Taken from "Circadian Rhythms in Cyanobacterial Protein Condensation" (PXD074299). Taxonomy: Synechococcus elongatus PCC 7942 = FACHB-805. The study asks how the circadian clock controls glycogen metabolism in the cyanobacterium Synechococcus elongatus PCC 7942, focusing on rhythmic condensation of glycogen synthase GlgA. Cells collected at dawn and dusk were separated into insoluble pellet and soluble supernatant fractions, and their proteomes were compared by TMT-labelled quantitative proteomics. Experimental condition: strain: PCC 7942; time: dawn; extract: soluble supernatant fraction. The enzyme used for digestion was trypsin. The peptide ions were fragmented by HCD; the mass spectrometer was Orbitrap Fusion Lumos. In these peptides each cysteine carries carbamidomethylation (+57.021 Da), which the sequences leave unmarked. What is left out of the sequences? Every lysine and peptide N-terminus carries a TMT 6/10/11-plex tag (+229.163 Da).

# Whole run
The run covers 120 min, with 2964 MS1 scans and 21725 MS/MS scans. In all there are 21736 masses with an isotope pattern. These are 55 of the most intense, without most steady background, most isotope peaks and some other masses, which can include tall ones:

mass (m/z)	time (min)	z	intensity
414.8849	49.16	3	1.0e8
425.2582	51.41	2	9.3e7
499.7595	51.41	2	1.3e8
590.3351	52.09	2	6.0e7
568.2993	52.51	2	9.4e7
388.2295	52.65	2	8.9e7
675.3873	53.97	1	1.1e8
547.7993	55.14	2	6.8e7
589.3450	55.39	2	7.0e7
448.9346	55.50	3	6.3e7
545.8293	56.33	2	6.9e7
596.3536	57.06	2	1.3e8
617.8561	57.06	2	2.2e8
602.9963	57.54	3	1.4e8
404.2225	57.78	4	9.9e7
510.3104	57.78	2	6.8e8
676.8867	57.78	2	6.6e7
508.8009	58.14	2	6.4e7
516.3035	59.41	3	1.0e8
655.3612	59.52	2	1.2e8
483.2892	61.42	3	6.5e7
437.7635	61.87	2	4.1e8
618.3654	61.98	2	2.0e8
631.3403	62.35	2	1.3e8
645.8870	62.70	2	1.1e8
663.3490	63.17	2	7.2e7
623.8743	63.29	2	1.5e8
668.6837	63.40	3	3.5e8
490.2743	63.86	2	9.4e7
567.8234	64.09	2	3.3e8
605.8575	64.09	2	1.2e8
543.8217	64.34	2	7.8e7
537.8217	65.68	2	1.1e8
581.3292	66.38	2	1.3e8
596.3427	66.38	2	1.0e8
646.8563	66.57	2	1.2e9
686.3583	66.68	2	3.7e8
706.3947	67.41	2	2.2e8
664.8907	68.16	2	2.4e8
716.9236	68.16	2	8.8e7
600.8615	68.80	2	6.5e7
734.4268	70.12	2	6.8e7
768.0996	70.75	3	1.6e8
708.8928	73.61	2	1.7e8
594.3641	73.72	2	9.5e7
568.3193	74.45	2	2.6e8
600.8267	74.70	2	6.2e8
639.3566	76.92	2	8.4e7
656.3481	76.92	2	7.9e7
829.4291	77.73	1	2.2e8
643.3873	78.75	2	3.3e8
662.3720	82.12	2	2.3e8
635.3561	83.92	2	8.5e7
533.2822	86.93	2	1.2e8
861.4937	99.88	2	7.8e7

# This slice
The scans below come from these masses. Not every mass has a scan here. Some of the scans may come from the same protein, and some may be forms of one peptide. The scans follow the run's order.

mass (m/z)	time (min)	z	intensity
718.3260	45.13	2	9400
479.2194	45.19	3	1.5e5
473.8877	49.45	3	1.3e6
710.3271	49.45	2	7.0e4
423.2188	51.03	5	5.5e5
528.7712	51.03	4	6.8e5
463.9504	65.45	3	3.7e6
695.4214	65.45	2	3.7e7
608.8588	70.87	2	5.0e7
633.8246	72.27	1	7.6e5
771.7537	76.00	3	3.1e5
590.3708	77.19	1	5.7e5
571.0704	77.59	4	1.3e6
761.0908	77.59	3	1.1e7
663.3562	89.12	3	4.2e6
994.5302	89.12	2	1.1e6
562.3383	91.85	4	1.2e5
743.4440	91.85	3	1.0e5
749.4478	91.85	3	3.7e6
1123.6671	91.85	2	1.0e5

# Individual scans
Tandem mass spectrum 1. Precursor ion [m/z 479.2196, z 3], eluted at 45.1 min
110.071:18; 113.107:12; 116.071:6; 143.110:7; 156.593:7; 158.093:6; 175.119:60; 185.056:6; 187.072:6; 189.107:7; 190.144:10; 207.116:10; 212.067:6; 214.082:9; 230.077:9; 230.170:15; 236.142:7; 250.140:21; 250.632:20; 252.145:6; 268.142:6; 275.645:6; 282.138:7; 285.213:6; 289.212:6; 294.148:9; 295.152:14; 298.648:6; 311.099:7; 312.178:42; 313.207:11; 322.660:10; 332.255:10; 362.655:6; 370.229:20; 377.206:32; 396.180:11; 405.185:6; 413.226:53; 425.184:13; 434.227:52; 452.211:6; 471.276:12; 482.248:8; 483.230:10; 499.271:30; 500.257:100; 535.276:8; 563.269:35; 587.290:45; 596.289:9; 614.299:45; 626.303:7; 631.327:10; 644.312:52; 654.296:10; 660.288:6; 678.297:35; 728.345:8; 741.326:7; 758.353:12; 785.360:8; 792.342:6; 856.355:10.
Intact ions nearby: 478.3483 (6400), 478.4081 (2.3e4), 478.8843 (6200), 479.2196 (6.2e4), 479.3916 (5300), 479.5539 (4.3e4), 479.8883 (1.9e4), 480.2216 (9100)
Fragment annotation:
m/z 175.119: y1
m/z 312.178: y2
m/z 156.593: y2^2
m/z 413.226: y3
m/z 207.116: y3^2
m/z 500.257: y4
m/z 250.632: y4^2
m/z 587.290: y5
m/z 294.148: y5^2
m/z 644.312: y6
m/z 322.660: y6^2
m/z 758.353: y7
m/z 377.206: b1
m/z 434.227: b2
m/z 563.269: b3
m/z 678.297: b4
m/z 792.342: b5
m/z 158.093: y1-NH3
m/z 295.152: y2-NH3
m/z 482.248: y4-H2O
m/z 483.230: y4-NH3
m/z 626.303: y6-H2O
m/z 741.326: y7-NH3
m/z 856.355: y8-NH3
m/z 370.229: b2-CH4SO
m/z 499.271: b3-CH4SO
m/z 614.299: b4-CH4SO
m/z 660.288: b4-H2O
m/z 728.345: b5-CH4SO
m/z 785.360: b6-CH4SO
m/z 535.276: a3
m/z 187.072: int. GE
m/z 230.077: int. DN
m/z 110.071: immonium H
m/z 230.170: cleaved tag
Best hit: M[+15.9949]GEDNGSSTHR (99%)
Source protein: DNA-directed RNA polymerase subunit beta' (rpoC2, Q31N15)

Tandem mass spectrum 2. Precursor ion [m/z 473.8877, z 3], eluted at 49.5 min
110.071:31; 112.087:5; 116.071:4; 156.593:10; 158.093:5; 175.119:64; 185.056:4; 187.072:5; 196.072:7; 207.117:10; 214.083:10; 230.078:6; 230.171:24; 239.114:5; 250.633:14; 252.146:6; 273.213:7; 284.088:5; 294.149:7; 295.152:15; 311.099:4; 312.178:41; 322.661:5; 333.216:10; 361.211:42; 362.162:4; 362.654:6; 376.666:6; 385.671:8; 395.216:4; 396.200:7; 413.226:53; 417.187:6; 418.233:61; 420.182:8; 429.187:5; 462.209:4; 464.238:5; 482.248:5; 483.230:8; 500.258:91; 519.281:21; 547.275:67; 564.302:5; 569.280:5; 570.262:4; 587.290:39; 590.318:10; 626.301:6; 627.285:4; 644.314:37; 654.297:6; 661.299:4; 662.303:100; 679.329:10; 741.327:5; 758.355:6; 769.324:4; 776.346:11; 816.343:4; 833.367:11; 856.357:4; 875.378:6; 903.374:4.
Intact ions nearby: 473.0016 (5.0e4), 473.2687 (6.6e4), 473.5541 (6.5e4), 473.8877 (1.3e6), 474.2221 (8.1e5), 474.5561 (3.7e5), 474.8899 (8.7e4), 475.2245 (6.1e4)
Against scan 1, the neutral mass is about 16.00 Da lighter. Shared peaks include scan 1's y3^2, y4, y4^2, y5, y5^2, y6, y6^2 and y7. Shifted by that mass: that scan's b1 to 361.211, b2 to 418.233, b3 to 547.275, b4 to 662.303, b5 to 776.346.
Fragment annotation:
m/z 175.119: y1
m/z 312.178: y2
m/z 156.593: y2^2
m/z 413.226: y3
m/z 207.117: y3^2
m/z 500.258: y4
m/z 250.633: y4^2
m/z 587.290: y5
m/z 294.149: y5^2
m/z 644.314: y6
m/z 322.661: y6^2
m/z 758.355: y7
m/z 361.211: b1
m/z 418.233: b2
m/z 547.275: b3
m/z 662.303: b4
m/z 776.346: b5
m/z 833.367: b6
m/z 158.093: y1-NH3
m/z 295.152: y2-NH3
m/z 395.216: y3-H2O
m/z 396.200: y3-NH3
m/z 482.248: y4-H2O
m/z 483.230: y4-NH3
m/z 569.280: y5-H2O
m/z 570.262: y5-NH3
m/z 626.301: y6-H2O
m/z 627.285: y6-NH3
m/z 741.327: y7-NH3
m/z 856.357: y8-NH3
m/z 816.343: b6-NH3
m/z 903.374: b7-NH3
m/z 333.216: a1
m/z 519.281: a3
m/z 187.072: int. GE
m/z 230.078: int. DN
m/z 239.114: int. TH
m/z 110.071: immonium H
m/z 112.087: immonium R-NH3
m/z 230.171: cleaved tag
Best hit: MGEDNGSSTHR (99%)
Source protein: DNA-directed RNA polymerase subunit beta' (rpoC2, Q31N15)

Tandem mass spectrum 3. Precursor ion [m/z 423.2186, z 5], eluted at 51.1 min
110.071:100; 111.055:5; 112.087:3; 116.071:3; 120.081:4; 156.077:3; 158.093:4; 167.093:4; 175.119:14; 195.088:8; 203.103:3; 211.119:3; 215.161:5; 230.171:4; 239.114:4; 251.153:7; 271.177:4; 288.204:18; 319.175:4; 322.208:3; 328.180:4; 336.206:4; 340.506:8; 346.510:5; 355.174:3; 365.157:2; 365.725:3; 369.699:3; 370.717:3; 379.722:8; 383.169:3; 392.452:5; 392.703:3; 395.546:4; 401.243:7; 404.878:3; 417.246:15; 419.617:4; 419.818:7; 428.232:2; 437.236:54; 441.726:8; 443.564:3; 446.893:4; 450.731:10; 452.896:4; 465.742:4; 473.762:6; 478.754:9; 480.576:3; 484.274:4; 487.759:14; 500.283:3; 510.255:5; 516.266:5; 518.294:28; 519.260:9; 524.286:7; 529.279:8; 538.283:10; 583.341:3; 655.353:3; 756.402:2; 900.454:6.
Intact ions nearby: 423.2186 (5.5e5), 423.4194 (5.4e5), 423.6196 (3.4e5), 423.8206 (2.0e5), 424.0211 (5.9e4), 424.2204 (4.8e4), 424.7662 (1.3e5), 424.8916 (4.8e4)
Fragment annotation:
m/z 175.119: y1
m/z 288.204: y2
m/z 417.246: y3
m/z 518.294: y4
m/z 655.353: y5
m/z 328.180: y5^2
m/z 756.402: y6
m/z 900.454: y8
m/z 450.731: y8^2
m/z 519.260: y9^2
m/z 346.510: y9^3
m/z 251.153: b2^2
m/z 336.206: b4^2
m/z 379.722: b5^2
m/z 437.236: b6^2
m/z 487.759: b7^2
m/z 538.283: b8^2
m/z 404.878: b9^3
m/z 452.896: b11^3
m/z 158.093: y1-NH3
m/z 271.177: y2-NH3
m/z 500.283: y4-H2O
m/z 319.175: y5-H2O^2
m/z 369.699: y6-H2O^2
m/z 441.726: y8-H2O^2
m/z 510.255: y9-H2O^2
m/z 484.274: b2-NH3
m/z 583.341: b3-NH3
m/z 370.717: b5-H2O^2
m/z 428.232: b6-H2O^2
m/z 478.754: b7-H2O^2
m/z 529.279: b8-H2O^2
m/z 419.617: prec-H2O^5
m/z 419.818: prec-NH3^5
m/z 167.093: int. HG-CO
m/z 195.088: int. HG
m/z 203.103: int. TT
m/z 211.119: int. TH-CO
m/z 239.114: int. TH
m/z 383.169: int. THGS
m/z 110.071: immonium H
m/z 112.087: immonium R-NH3
m/z 230.171: cleaved tag
Best hit: RDVASDTTHGSTHTELR (99%)
Source protein: DNA-directed RNA polymerase subunit beta' (rpoC2, Q31N15)

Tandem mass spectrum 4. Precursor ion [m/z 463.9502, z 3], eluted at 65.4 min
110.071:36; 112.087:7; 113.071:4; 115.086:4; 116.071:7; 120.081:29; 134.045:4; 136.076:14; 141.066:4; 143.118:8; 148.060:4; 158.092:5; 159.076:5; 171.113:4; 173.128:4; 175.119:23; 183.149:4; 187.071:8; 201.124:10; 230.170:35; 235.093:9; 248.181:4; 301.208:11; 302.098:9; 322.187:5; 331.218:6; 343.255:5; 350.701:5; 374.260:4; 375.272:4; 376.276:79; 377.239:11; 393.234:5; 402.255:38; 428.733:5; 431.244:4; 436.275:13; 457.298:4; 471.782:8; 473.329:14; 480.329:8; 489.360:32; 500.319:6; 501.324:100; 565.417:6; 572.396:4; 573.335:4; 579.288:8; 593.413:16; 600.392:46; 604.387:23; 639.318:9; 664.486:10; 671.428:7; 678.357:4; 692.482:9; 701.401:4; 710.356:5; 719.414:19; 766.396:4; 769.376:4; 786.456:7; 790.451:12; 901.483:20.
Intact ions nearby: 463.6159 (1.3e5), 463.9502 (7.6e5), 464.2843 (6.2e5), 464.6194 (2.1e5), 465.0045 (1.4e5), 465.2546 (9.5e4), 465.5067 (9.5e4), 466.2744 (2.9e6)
Fragment annotation:
m/z 376.276: y1
m/z 489.360: y2
m/z 604.387: y3
m/z 719.414: y4
m/z 790.451: y5
m/z 331.218: b1
m/z 402.255: b2
m/z 501.324: b3
m/z 600.392: b4
m/z 671.428: b5
m/z 786.456: b6
m/z 901.483: b7
m/z 701.401: y4-H2O
m/z 374.260: a2
m/z 473.329: a3
m/z 572.396: a4
m/z 143.118: int. AV-CO
m/z 159.076: int. AD-CO
m/z 171.113: int. AV
m/z 187.071: int. AD
m/z 302.098: int. ADD
m/z 230.170: cleaved tag
Best hit: TAVVADDLK (99%)
Source protein: DNA-directed RNA polymerase subunit beta' (rpoC2, Q31N15)

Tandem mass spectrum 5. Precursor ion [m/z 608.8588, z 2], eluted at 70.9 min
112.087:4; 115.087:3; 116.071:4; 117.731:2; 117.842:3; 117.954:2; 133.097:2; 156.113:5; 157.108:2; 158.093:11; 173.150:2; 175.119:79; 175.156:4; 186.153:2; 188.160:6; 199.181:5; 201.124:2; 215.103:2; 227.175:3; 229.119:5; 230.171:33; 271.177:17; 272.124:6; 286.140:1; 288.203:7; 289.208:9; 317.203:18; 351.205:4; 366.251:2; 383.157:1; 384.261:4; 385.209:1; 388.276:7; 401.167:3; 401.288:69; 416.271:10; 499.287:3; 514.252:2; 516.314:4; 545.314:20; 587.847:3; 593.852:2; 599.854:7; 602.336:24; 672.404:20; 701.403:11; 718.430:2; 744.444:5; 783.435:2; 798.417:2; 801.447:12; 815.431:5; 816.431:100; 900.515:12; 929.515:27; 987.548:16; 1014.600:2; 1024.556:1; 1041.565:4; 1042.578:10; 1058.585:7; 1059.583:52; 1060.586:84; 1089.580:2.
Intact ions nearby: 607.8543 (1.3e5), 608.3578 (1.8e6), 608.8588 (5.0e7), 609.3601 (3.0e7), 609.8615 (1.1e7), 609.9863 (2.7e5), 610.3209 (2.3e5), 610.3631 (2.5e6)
Fragment annotation:
m/z 175.119: y1
m/z 288.203: y2
m/z 401.288: y3
m/z 516.314: y4
m/z 672.404: y6
m/z 801.447: y7
m/z 900.515: y8
m/z 317.203: b1
m/z 416.271: b2
m/z 545.314: b3
m/z 602.336: b4
m/z 701.403: b5
m/z 816.431: b6
m/z 929.515: b7
m/z 157.108: y1-H2O
m/z 158.093: y1-NH3
m/z 271.177: y2-NH3
m/z 384.261: y3-NH3
m/z 499.287: y4-NH3
m/z 783.435: y7-H2O
m/z 798.417: b6-H2O
m/z 289.208: a1
m/z 388.276: a2
m/z 599.854: prec-H2O^2
m/z 199.181: int. LL-CO
m/z 201.124: int. VE-CO
m/z 215.103: int. VD
m/z 227.175: int. LL
m/z 229.119: int. VE
m/z 272.124: int. GVD
m/z 286.140: int. VEG
m/z 385.209: int. VEGV
m/z 401.167: int. EGVD
m/z 112.087: immonium R-NH3
m/z 230.171: cleaved tag
Best hit: SVEGVDLLR (99%)
Source protein: DNA-directed RNA polymerase subunit beta' (rpoC2, Q31N15)

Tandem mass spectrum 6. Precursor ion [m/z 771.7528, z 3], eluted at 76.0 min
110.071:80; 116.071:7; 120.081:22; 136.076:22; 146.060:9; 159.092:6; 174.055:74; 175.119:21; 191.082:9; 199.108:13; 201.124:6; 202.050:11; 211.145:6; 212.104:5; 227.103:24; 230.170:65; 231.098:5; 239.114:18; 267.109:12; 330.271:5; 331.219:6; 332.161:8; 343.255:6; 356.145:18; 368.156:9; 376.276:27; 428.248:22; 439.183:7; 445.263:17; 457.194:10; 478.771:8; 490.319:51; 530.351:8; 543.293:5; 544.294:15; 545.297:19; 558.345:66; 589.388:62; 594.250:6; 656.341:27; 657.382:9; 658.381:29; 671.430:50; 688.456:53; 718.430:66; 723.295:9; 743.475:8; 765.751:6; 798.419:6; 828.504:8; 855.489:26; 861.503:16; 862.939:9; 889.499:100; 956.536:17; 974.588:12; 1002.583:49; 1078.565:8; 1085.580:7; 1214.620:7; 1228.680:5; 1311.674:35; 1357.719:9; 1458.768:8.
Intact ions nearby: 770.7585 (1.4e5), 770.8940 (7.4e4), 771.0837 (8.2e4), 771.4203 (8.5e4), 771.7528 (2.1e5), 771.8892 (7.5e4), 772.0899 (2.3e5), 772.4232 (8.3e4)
Fragment annotation:
m/z 376.276: y1
m/z 490.319: y2
m/z 589.388: y3
m/z 718.430: y4
m/z 855.489: y5
m/z 428.248: y5^2
m/z 956.536: y6
m/z 478.771: y6^2
m/z 1085.580: y7
m/z 543.293: y7^2
m/z 1214.620: y8
m/z 1311.674: y9
m/z 656.341: y9^2
m/z 445.263: b3
m/z 558.345: b4
m/z 671.430: b5
m/z 889.499: b6
m/z 1002.583: b7
m/z 1228.680: b9
m/z 1357.719: b10
m/z 1458.768: b11
m/z 798.419: b12^2
m/z 862.939: b13^2
m/z 530.351: a4
m/z 861.503: a6
m/z 974.588: a7
m/z 765.751: prec-H2O^3
m/z 199.108: int. PE-CO
m/z 211.145: int. IP
m/z 227.103: int. PE
m/z 231.098: int. ET
m/z 239.114: int. TH
m/z 267.109: int. HE
m/z 332.161: int. LW[+31.9898]
m/z 356.145: int. PEE
m/z 368.156: int. ETH
m/z 457.194: int. PEET
m/z 594.250: int. PEETH
m/z 723.295: int. PEETHE
m/z 110.071: immonium H
m/z 159.092: immonium W
m/z 230.170: cleaved tag
Best hit: GGTLLW[+31.9898]IPEETHEVNK (90%)
Source protein: DNA-directed RNA polymerase subunit beta' (rpoC2, Q31N15)

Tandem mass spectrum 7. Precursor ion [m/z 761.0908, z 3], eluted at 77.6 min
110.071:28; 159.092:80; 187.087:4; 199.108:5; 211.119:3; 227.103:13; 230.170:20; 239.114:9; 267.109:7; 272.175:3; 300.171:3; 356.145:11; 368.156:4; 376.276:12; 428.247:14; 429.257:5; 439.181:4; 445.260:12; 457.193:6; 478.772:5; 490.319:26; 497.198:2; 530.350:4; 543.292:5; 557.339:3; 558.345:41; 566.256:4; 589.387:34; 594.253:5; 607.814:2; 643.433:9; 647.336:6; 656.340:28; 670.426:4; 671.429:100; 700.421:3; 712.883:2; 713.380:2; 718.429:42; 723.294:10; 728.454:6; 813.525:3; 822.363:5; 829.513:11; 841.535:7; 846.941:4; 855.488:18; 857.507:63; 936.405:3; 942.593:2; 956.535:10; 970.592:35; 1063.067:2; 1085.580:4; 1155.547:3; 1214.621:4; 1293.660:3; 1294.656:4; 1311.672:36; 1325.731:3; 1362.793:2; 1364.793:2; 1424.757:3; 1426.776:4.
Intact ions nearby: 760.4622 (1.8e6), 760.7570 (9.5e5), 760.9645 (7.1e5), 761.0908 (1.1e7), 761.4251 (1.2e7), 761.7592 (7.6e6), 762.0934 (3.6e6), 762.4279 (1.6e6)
Relative to scan 6, this peptide measures about 31.99 Da lighter. The peaks in common include that scan's y5^2, y6, y6^2, y7, y7^2, y8, y9 and y9^2. Shifted by that mass, divided by the ion's charge: that scan's b6 to 857.507, b7 to 970.592, b10 to 1325.731, b11 to 1426.776, b13^2 to 846.941.
Fragment annotation:
m/z 376.276: y1
m/z 490.319: y2
m/z 589.387: y3
m/z 718.429: y4
m/z 855.488: y5
m/z 428.247: y5^2
m/z 956.535: y6
m/z 478.772: y6^2
m/z 1085.580: y7
m/z 543.292: y7^2
m/z 1214.621: y8
m/z 607.814: y8^2
m/z 1311.672: y9
m/z 656.340: y9^2
m/z 1424.757: y10
m/z 712.883: y10^2
m/z 445.260: b3
m/z 558.345: b4
m/z 671.429: b5
m/z 857.507: b6
m/z 970.592: b7
m/z 1325.731: b10
m/z 1426.776: b11
m/z 846.941: b13^2
m/z 700.421: y4-H2O
m/z 1293.660: y9-H2O
m/z 1294.656: y9-NH3
m/z 647.336: y9-H2O^2
m/z 530.350: a4
m/z 643.433: a5
m/z 829.513: a6
m/z 942.593: a7
m/z 199.108: int. PE-CO
m/z 211.119: int. TH-CO
m/z 227.103: int. PE
m/z 239.114: int. TH
m/z 267.109: int. HE
m/z 272.175: int. LW-CO
m/z 300.171: int. LW
m/z 356.145: int. PEE
m/z 368.156: int. ETH
m/z 457.193: int. PEET
m/z 497.198: int. EETH
m/z 594.253: int. PEETH
m/z 723.294: int. PEETHE
m/z 110.071: immonium H
m/z 159.092: immonium W
m/z 230.170: cleaved tag
m/z 713.380: y10^2 13C
Best hit: GGTLLWIPEETHEVNK (99%)
Source protein: DNA-directed RNA polymerase subunit beta' (rpoC2, Q31N15)

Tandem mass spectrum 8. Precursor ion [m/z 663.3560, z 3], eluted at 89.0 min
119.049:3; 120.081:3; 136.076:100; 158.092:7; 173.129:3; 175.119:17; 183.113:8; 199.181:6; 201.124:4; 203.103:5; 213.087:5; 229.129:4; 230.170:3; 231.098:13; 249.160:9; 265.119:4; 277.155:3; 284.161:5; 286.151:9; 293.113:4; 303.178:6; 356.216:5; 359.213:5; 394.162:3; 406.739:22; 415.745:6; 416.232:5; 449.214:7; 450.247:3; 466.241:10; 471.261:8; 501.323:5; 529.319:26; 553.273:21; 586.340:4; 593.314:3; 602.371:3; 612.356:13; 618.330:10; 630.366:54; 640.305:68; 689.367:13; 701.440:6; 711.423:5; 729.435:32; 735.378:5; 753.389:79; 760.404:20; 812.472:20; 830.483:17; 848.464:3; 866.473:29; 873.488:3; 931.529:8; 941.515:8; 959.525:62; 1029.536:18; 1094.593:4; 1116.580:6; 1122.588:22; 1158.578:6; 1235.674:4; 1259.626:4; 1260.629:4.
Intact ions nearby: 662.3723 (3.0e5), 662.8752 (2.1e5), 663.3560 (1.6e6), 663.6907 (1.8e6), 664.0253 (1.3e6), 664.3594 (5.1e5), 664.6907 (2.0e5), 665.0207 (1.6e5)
Fragment annotation:
m/z 175.119: y1
m/z 303.178: y3
m/z 466.241: y4
m/z 553.273: y5
m/z 640.305: y6
m/z 753.389: y7
m/z 866.473: y8
m/z 1029.536: y9
m/z 1158.578: y10
m/z 1259.626: y11
m/z 359.213: b1
m/z 416.232: b2
m/z 529.319: b3
m/z 630.366: b4
m/z 729.435: b5
m/z 830.483: b6
m/z 959.525: b7
m/z 1122.588: b8
m/z 1235.674: b9
m/z 158.092: y1-NH3
m/z 229.129: y2-NH3
m/z 286.151: y3-NH3
m/z 449.214: y4-NH3
m/z 735.378: y7-H2O
m/z 848.464: y8-H2O
m/z 612.356: b4-H2O
m/z 711.423: b5-H2O
m/z 812.472: b6-H2O
m/z 941.515: b7-H2O
m/z 501.323: a3
m/z 602.371: a4
m/z 701.440: a5
m/z 931.529: a7
m/z 1094.593: a8
m/z 173.129: int. TV-CO
m/z 183.113: int. TV-H2O
m/z 201.124: int. TV
m/z 203.103: int. TE-CO
m/z 213.087: int. TE-H2O
m/z 231.098: int. TE
m/z 249.160: int. YI-CO
m/z 265.119: int. EY-CO
m/z 277.155: int. YI
m/z 293.113: int. EY
m/z 394.162: int. TEY
m/z 136.076: immonium Y
m/z 230.170: cleaved tag
m/z 1260.629: y11 13C
Best hit: EGLTVTEYIISSYGAR (99%)
Source protein: DNA-directed RNA polymerase subunit beta' (rpoC2, Q31N15)

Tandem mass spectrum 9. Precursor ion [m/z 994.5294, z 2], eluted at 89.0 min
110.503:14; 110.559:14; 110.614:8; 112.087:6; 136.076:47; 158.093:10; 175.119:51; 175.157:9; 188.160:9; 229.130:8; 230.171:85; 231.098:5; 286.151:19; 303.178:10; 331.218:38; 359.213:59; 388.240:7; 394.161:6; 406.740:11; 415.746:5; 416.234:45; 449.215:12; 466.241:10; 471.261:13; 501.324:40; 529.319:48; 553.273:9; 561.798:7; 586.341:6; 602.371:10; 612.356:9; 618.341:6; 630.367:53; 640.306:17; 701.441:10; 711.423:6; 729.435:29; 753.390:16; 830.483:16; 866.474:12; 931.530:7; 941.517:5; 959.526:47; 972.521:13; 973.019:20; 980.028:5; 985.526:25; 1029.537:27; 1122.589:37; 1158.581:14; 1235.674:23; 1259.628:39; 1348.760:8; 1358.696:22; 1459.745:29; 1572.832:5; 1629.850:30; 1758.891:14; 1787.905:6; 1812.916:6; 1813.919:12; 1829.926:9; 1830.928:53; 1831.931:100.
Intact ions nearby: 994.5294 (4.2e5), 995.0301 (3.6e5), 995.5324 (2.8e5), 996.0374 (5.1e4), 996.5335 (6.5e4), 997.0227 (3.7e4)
Same neutral mass as scan 8, at another charge and at about the same time. The peaks in common include that scan's y4, y5, y6, y7, y8, y9, y10 and y11.
Fragment annotation:
m/z 175.119: y1
m/z 303.178: y3
m/z 466.241: y4
m/z 553.273: y5
m/z 640.306: y6
m/z 753.390: y7
m/z 866.474: y8
m/z 1029.537: y9
m/z 1158.581: y10
m/z 1259.628: y11
m/z 1358.696: y12
m/z 1459.745: y13
m/z 1572.832: y14
m/z 1629.850: y15
m/z 359.213: b1
m/z 416.234: b2
m/z 529.319: b3
m/z 630.367: b4
m/z 729.435: b5
m/z 830.483: b6
m/z 959.526: b7
m/z 1122.589: b8
m/z 1235.674: b9
m/z 1348.760: b10
m/z 158.093: y1-NH3
m/z 229.130: y2-NH3
m/z 286.151: y3-NH3
m/z 449.215: y4-NH3
m/z 612.356: b4-H2O
m/z 711.423: b5-H2O
m/z 941.517: b7-H2O
m/z 331.218: a1
m/z 388.240: a2
m/z 501.324: a3
m/z 602.371: a4
m/z 701.441: a5
m/z 931.530: a7
m/z 985.526: prec-H2O^2
m/z 231.098: int. TE
m/z 394.161: int. TEY
m/z 112.087: immonium R-NH3
m/z 136.076: immonium Y
m/z 230.171: cleaved tag
Best hit: EGLTVTEYIISSYGAR (99%)
Source protein: DNA-directed RNA polymerase subunit beta' (rpoC2, Q31N15)

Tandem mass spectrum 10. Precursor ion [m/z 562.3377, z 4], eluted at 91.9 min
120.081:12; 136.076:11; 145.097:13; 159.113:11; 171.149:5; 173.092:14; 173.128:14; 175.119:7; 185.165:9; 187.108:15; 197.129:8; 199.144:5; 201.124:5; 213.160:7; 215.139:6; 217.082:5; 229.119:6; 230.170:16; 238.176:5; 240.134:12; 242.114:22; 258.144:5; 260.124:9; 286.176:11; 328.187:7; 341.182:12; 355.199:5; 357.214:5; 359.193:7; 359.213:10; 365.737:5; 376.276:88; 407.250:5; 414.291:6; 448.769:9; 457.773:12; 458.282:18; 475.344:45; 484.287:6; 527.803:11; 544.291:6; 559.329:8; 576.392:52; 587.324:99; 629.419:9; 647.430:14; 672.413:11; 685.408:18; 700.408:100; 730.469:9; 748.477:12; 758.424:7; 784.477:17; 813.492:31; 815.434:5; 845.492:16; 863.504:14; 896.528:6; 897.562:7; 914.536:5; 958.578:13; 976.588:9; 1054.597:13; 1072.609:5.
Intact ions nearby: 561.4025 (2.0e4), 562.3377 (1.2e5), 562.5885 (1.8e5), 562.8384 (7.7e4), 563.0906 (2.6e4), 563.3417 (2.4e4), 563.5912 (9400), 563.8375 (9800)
Fragment annotation:
m/z 376.276: y1
m/z 475.344: y2
m/z 238.176: y2^2
m/z 576.392: y3
m/z 647.430: y4
m/z 748.477: y5
m/z 863.504: y6
m/z 976.588: y7
m/z 359.213: b1
m/z 458.282: b2
m/z 587.324: b3
m/z 700.408: b4
m/z 813.492: b5
m/z 914.536: b6
m/z 1072.609: b8
m/z 629.419: y4-H2O
m/z 730.469: y5-H2O
m/z 365.737: y5-H2O^2
m/z 845.492: y6-H2O
m/z 958.578: y7-H2O
m/z 896.528: b6-H2O
m/z 1054.597: b8-H2O
m/z 559.329: a3
m/z 672.413: a4
m/z 145.097: int. TA-CO
m/z 159.113: int. SV-CO
m/z 171.149: int. VV-CO
m/z 173.092: int. TA
m/z 173.128: int. TV-CO
m/z 185.165: int. VL-CO
m/z 187.108: int. SV
m/z 197.129: int. IT-H2O
m/z 199.144: int. VV
m/z 201.124: int. TV
m/z 213.160: int. VL
m/z 215.139: int. IT
m/z 217.082: int. DT
m/z 229.119: int. VE
m/z 240.134: int. ASV-H2O
m/z 242.114: int. TAS-H2O
m/z 258.144: int. ASV
m/z 260.124: int. TAS
m/z 286.176: int. ITA
m/z 328.187: int. VLD
m/z 357.214: int. ASVV
m/z 359.193: int. TASV
m/z 230.170: cleaved tag
Best hit: EVEIITASVVLDTATVK (99%)
Source protein: DNA-directed RNA polymerase subunit beta' (rpoC2, Q31N15)

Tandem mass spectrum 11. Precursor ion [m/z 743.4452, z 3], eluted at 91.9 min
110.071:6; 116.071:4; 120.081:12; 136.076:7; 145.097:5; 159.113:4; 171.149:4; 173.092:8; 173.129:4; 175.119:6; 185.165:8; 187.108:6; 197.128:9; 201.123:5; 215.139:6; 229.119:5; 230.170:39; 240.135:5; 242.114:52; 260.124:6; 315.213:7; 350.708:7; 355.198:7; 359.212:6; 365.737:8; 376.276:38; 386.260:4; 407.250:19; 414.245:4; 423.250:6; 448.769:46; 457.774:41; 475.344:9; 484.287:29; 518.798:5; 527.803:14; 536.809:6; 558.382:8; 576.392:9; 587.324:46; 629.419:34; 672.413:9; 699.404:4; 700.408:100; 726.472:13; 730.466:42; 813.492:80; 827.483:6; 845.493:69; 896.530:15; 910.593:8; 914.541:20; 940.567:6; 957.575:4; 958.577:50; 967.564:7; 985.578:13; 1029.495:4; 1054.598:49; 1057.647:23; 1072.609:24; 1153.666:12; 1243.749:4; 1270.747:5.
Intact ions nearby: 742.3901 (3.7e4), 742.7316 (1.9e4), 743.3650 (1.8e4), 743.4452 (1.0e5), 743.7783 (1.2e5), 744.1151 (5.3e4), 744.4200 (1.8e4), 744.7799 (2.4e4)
Compared with scan 10, the neutral mass is about 18.01 Da lighter. Recurring here: scan 10's b1, b3, b4, b5, b6, b8, y1 and y2. Moved by the same mass: scan 10's y3 to 558.382, y4 to 629.419, y5 to 730.466, y6 to 845.493, y7 to 958.577.
Fragment annotation:
m/z 376.276: y1
m/z 475.344: y2
m/z 558.382: y3
m/z 629.419: y4
m/z 315.213: y4^2
m/z 730.466: y5
m/z 365.737: y5^2
m/z 845.493: y6
m/z 423.250: y6^2
m/z 958.577: y7
m/z 1057.647: y8
m/z 1243.749: y10
m/z 359.212: b1
m/z 587.324: b3
m/z 700.408: b4
m/z 813.492: b5
m/z 914.541: b6
m/z 985.578: b7
m/z 1072.609: b8
m/z 1270.747: b10
m/z 827.483: y6-H2O
m/z 414.245: y6-H2O^2
m/z 940.567: y7-H2O
m/z 896.530: b6-H2O
m/z 967.564: b7-H2O
m/z 1054.598: b8-H2O
m/z 1153.666: b9-H2O
m/z 672.413: a4
m/z 957.575: a7
m/z 145.097: int. TA-CO
m/z 159.113: int. SV-CO
m/z 173.092: int. TA
m/z 187.108: int. SV
m/z 197.128: int. IT-H2O
m/z 201.123: int. VE-CO
m/z 215.139: int. IT
m/z 229.119: int. VE
m/z 242.114: int. TAS-H2O
m/z 260.124: int. TAS
m/z 355.198: int. TAT[-18.0106]V
m/z 230.170: cleaved tag
Best hit: EVEIITASVVLDTAT[-18.0106]VK (70%) or EVEIITASVVLDT[-18.0106]ATVK (15%) or none of these (15%)
The fragments leave the site open.
Source protein: DNA-directed RNA polymerase subunit beta' (rpoC2, Q31N15)

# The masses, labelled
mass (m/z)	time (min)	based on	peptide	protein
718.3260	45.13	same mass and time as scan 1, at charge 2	M[+15.9949]GEDNGSSTHR	rpoC2
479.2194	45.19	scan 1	M[+15.9949]GEDNGSSTHR	rpoC2
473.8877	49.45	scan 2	MGEDNGSSTHR	rpoC2
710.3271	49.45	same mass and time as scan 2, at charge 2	MGEDNGSSTHR	rpoC2
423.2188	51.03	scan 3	RDVASDTTHGSTHTELR	rpoC2
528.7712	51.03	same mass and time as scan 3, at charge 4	RDVASDTTHGSTHTELR	rpoC2
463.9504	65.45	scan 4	TAVVADDLK	rpoC2
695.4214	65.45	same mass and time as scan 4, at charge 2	TAVVADDLK	rpoC2
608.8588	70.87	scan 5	SVEGVDLLR	rpoC2
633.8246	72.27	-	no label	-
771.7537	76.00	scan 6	GGTLLW[+31.9898]IPEETHEVNK	rpoC2
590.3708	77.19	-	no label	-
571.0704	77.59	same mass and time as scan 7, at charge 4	GGTLLWIPEETHEVNK	rpoC2
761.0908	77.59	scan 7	GGTLLWIPEETHEVNK	rpoC2
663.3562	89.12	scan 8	EGLTVTEYIISSYGAR	rpoC2
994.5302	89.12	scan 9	EGLTVTEYIISSYGAR	rpoC2
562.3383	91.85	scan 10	EVEIITASVVLDTATVK	rpoC2
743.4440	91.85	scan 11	EVEIITASVVLDTAT[-18.0106]VK (site uncertain)	rpoC2
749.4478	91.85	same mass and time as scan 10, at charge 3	EVEIITASVVLDTATVK	rpoC2
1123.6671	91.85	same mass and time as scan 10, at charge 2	EVEIITASVVLDTATVK	rpoC2

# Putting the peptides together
- Scans 1, 2, 3, 4, 5, 6, 7, 8, 9, 10 and 11: 7 peptides of DNA-directed RNA polymerase subunit beta' (rpoC2, Q31N15). These scans cover residues 36-44, 172-187, 525-552, 628-643, 788-796 and 840-856 of its 1318 residues.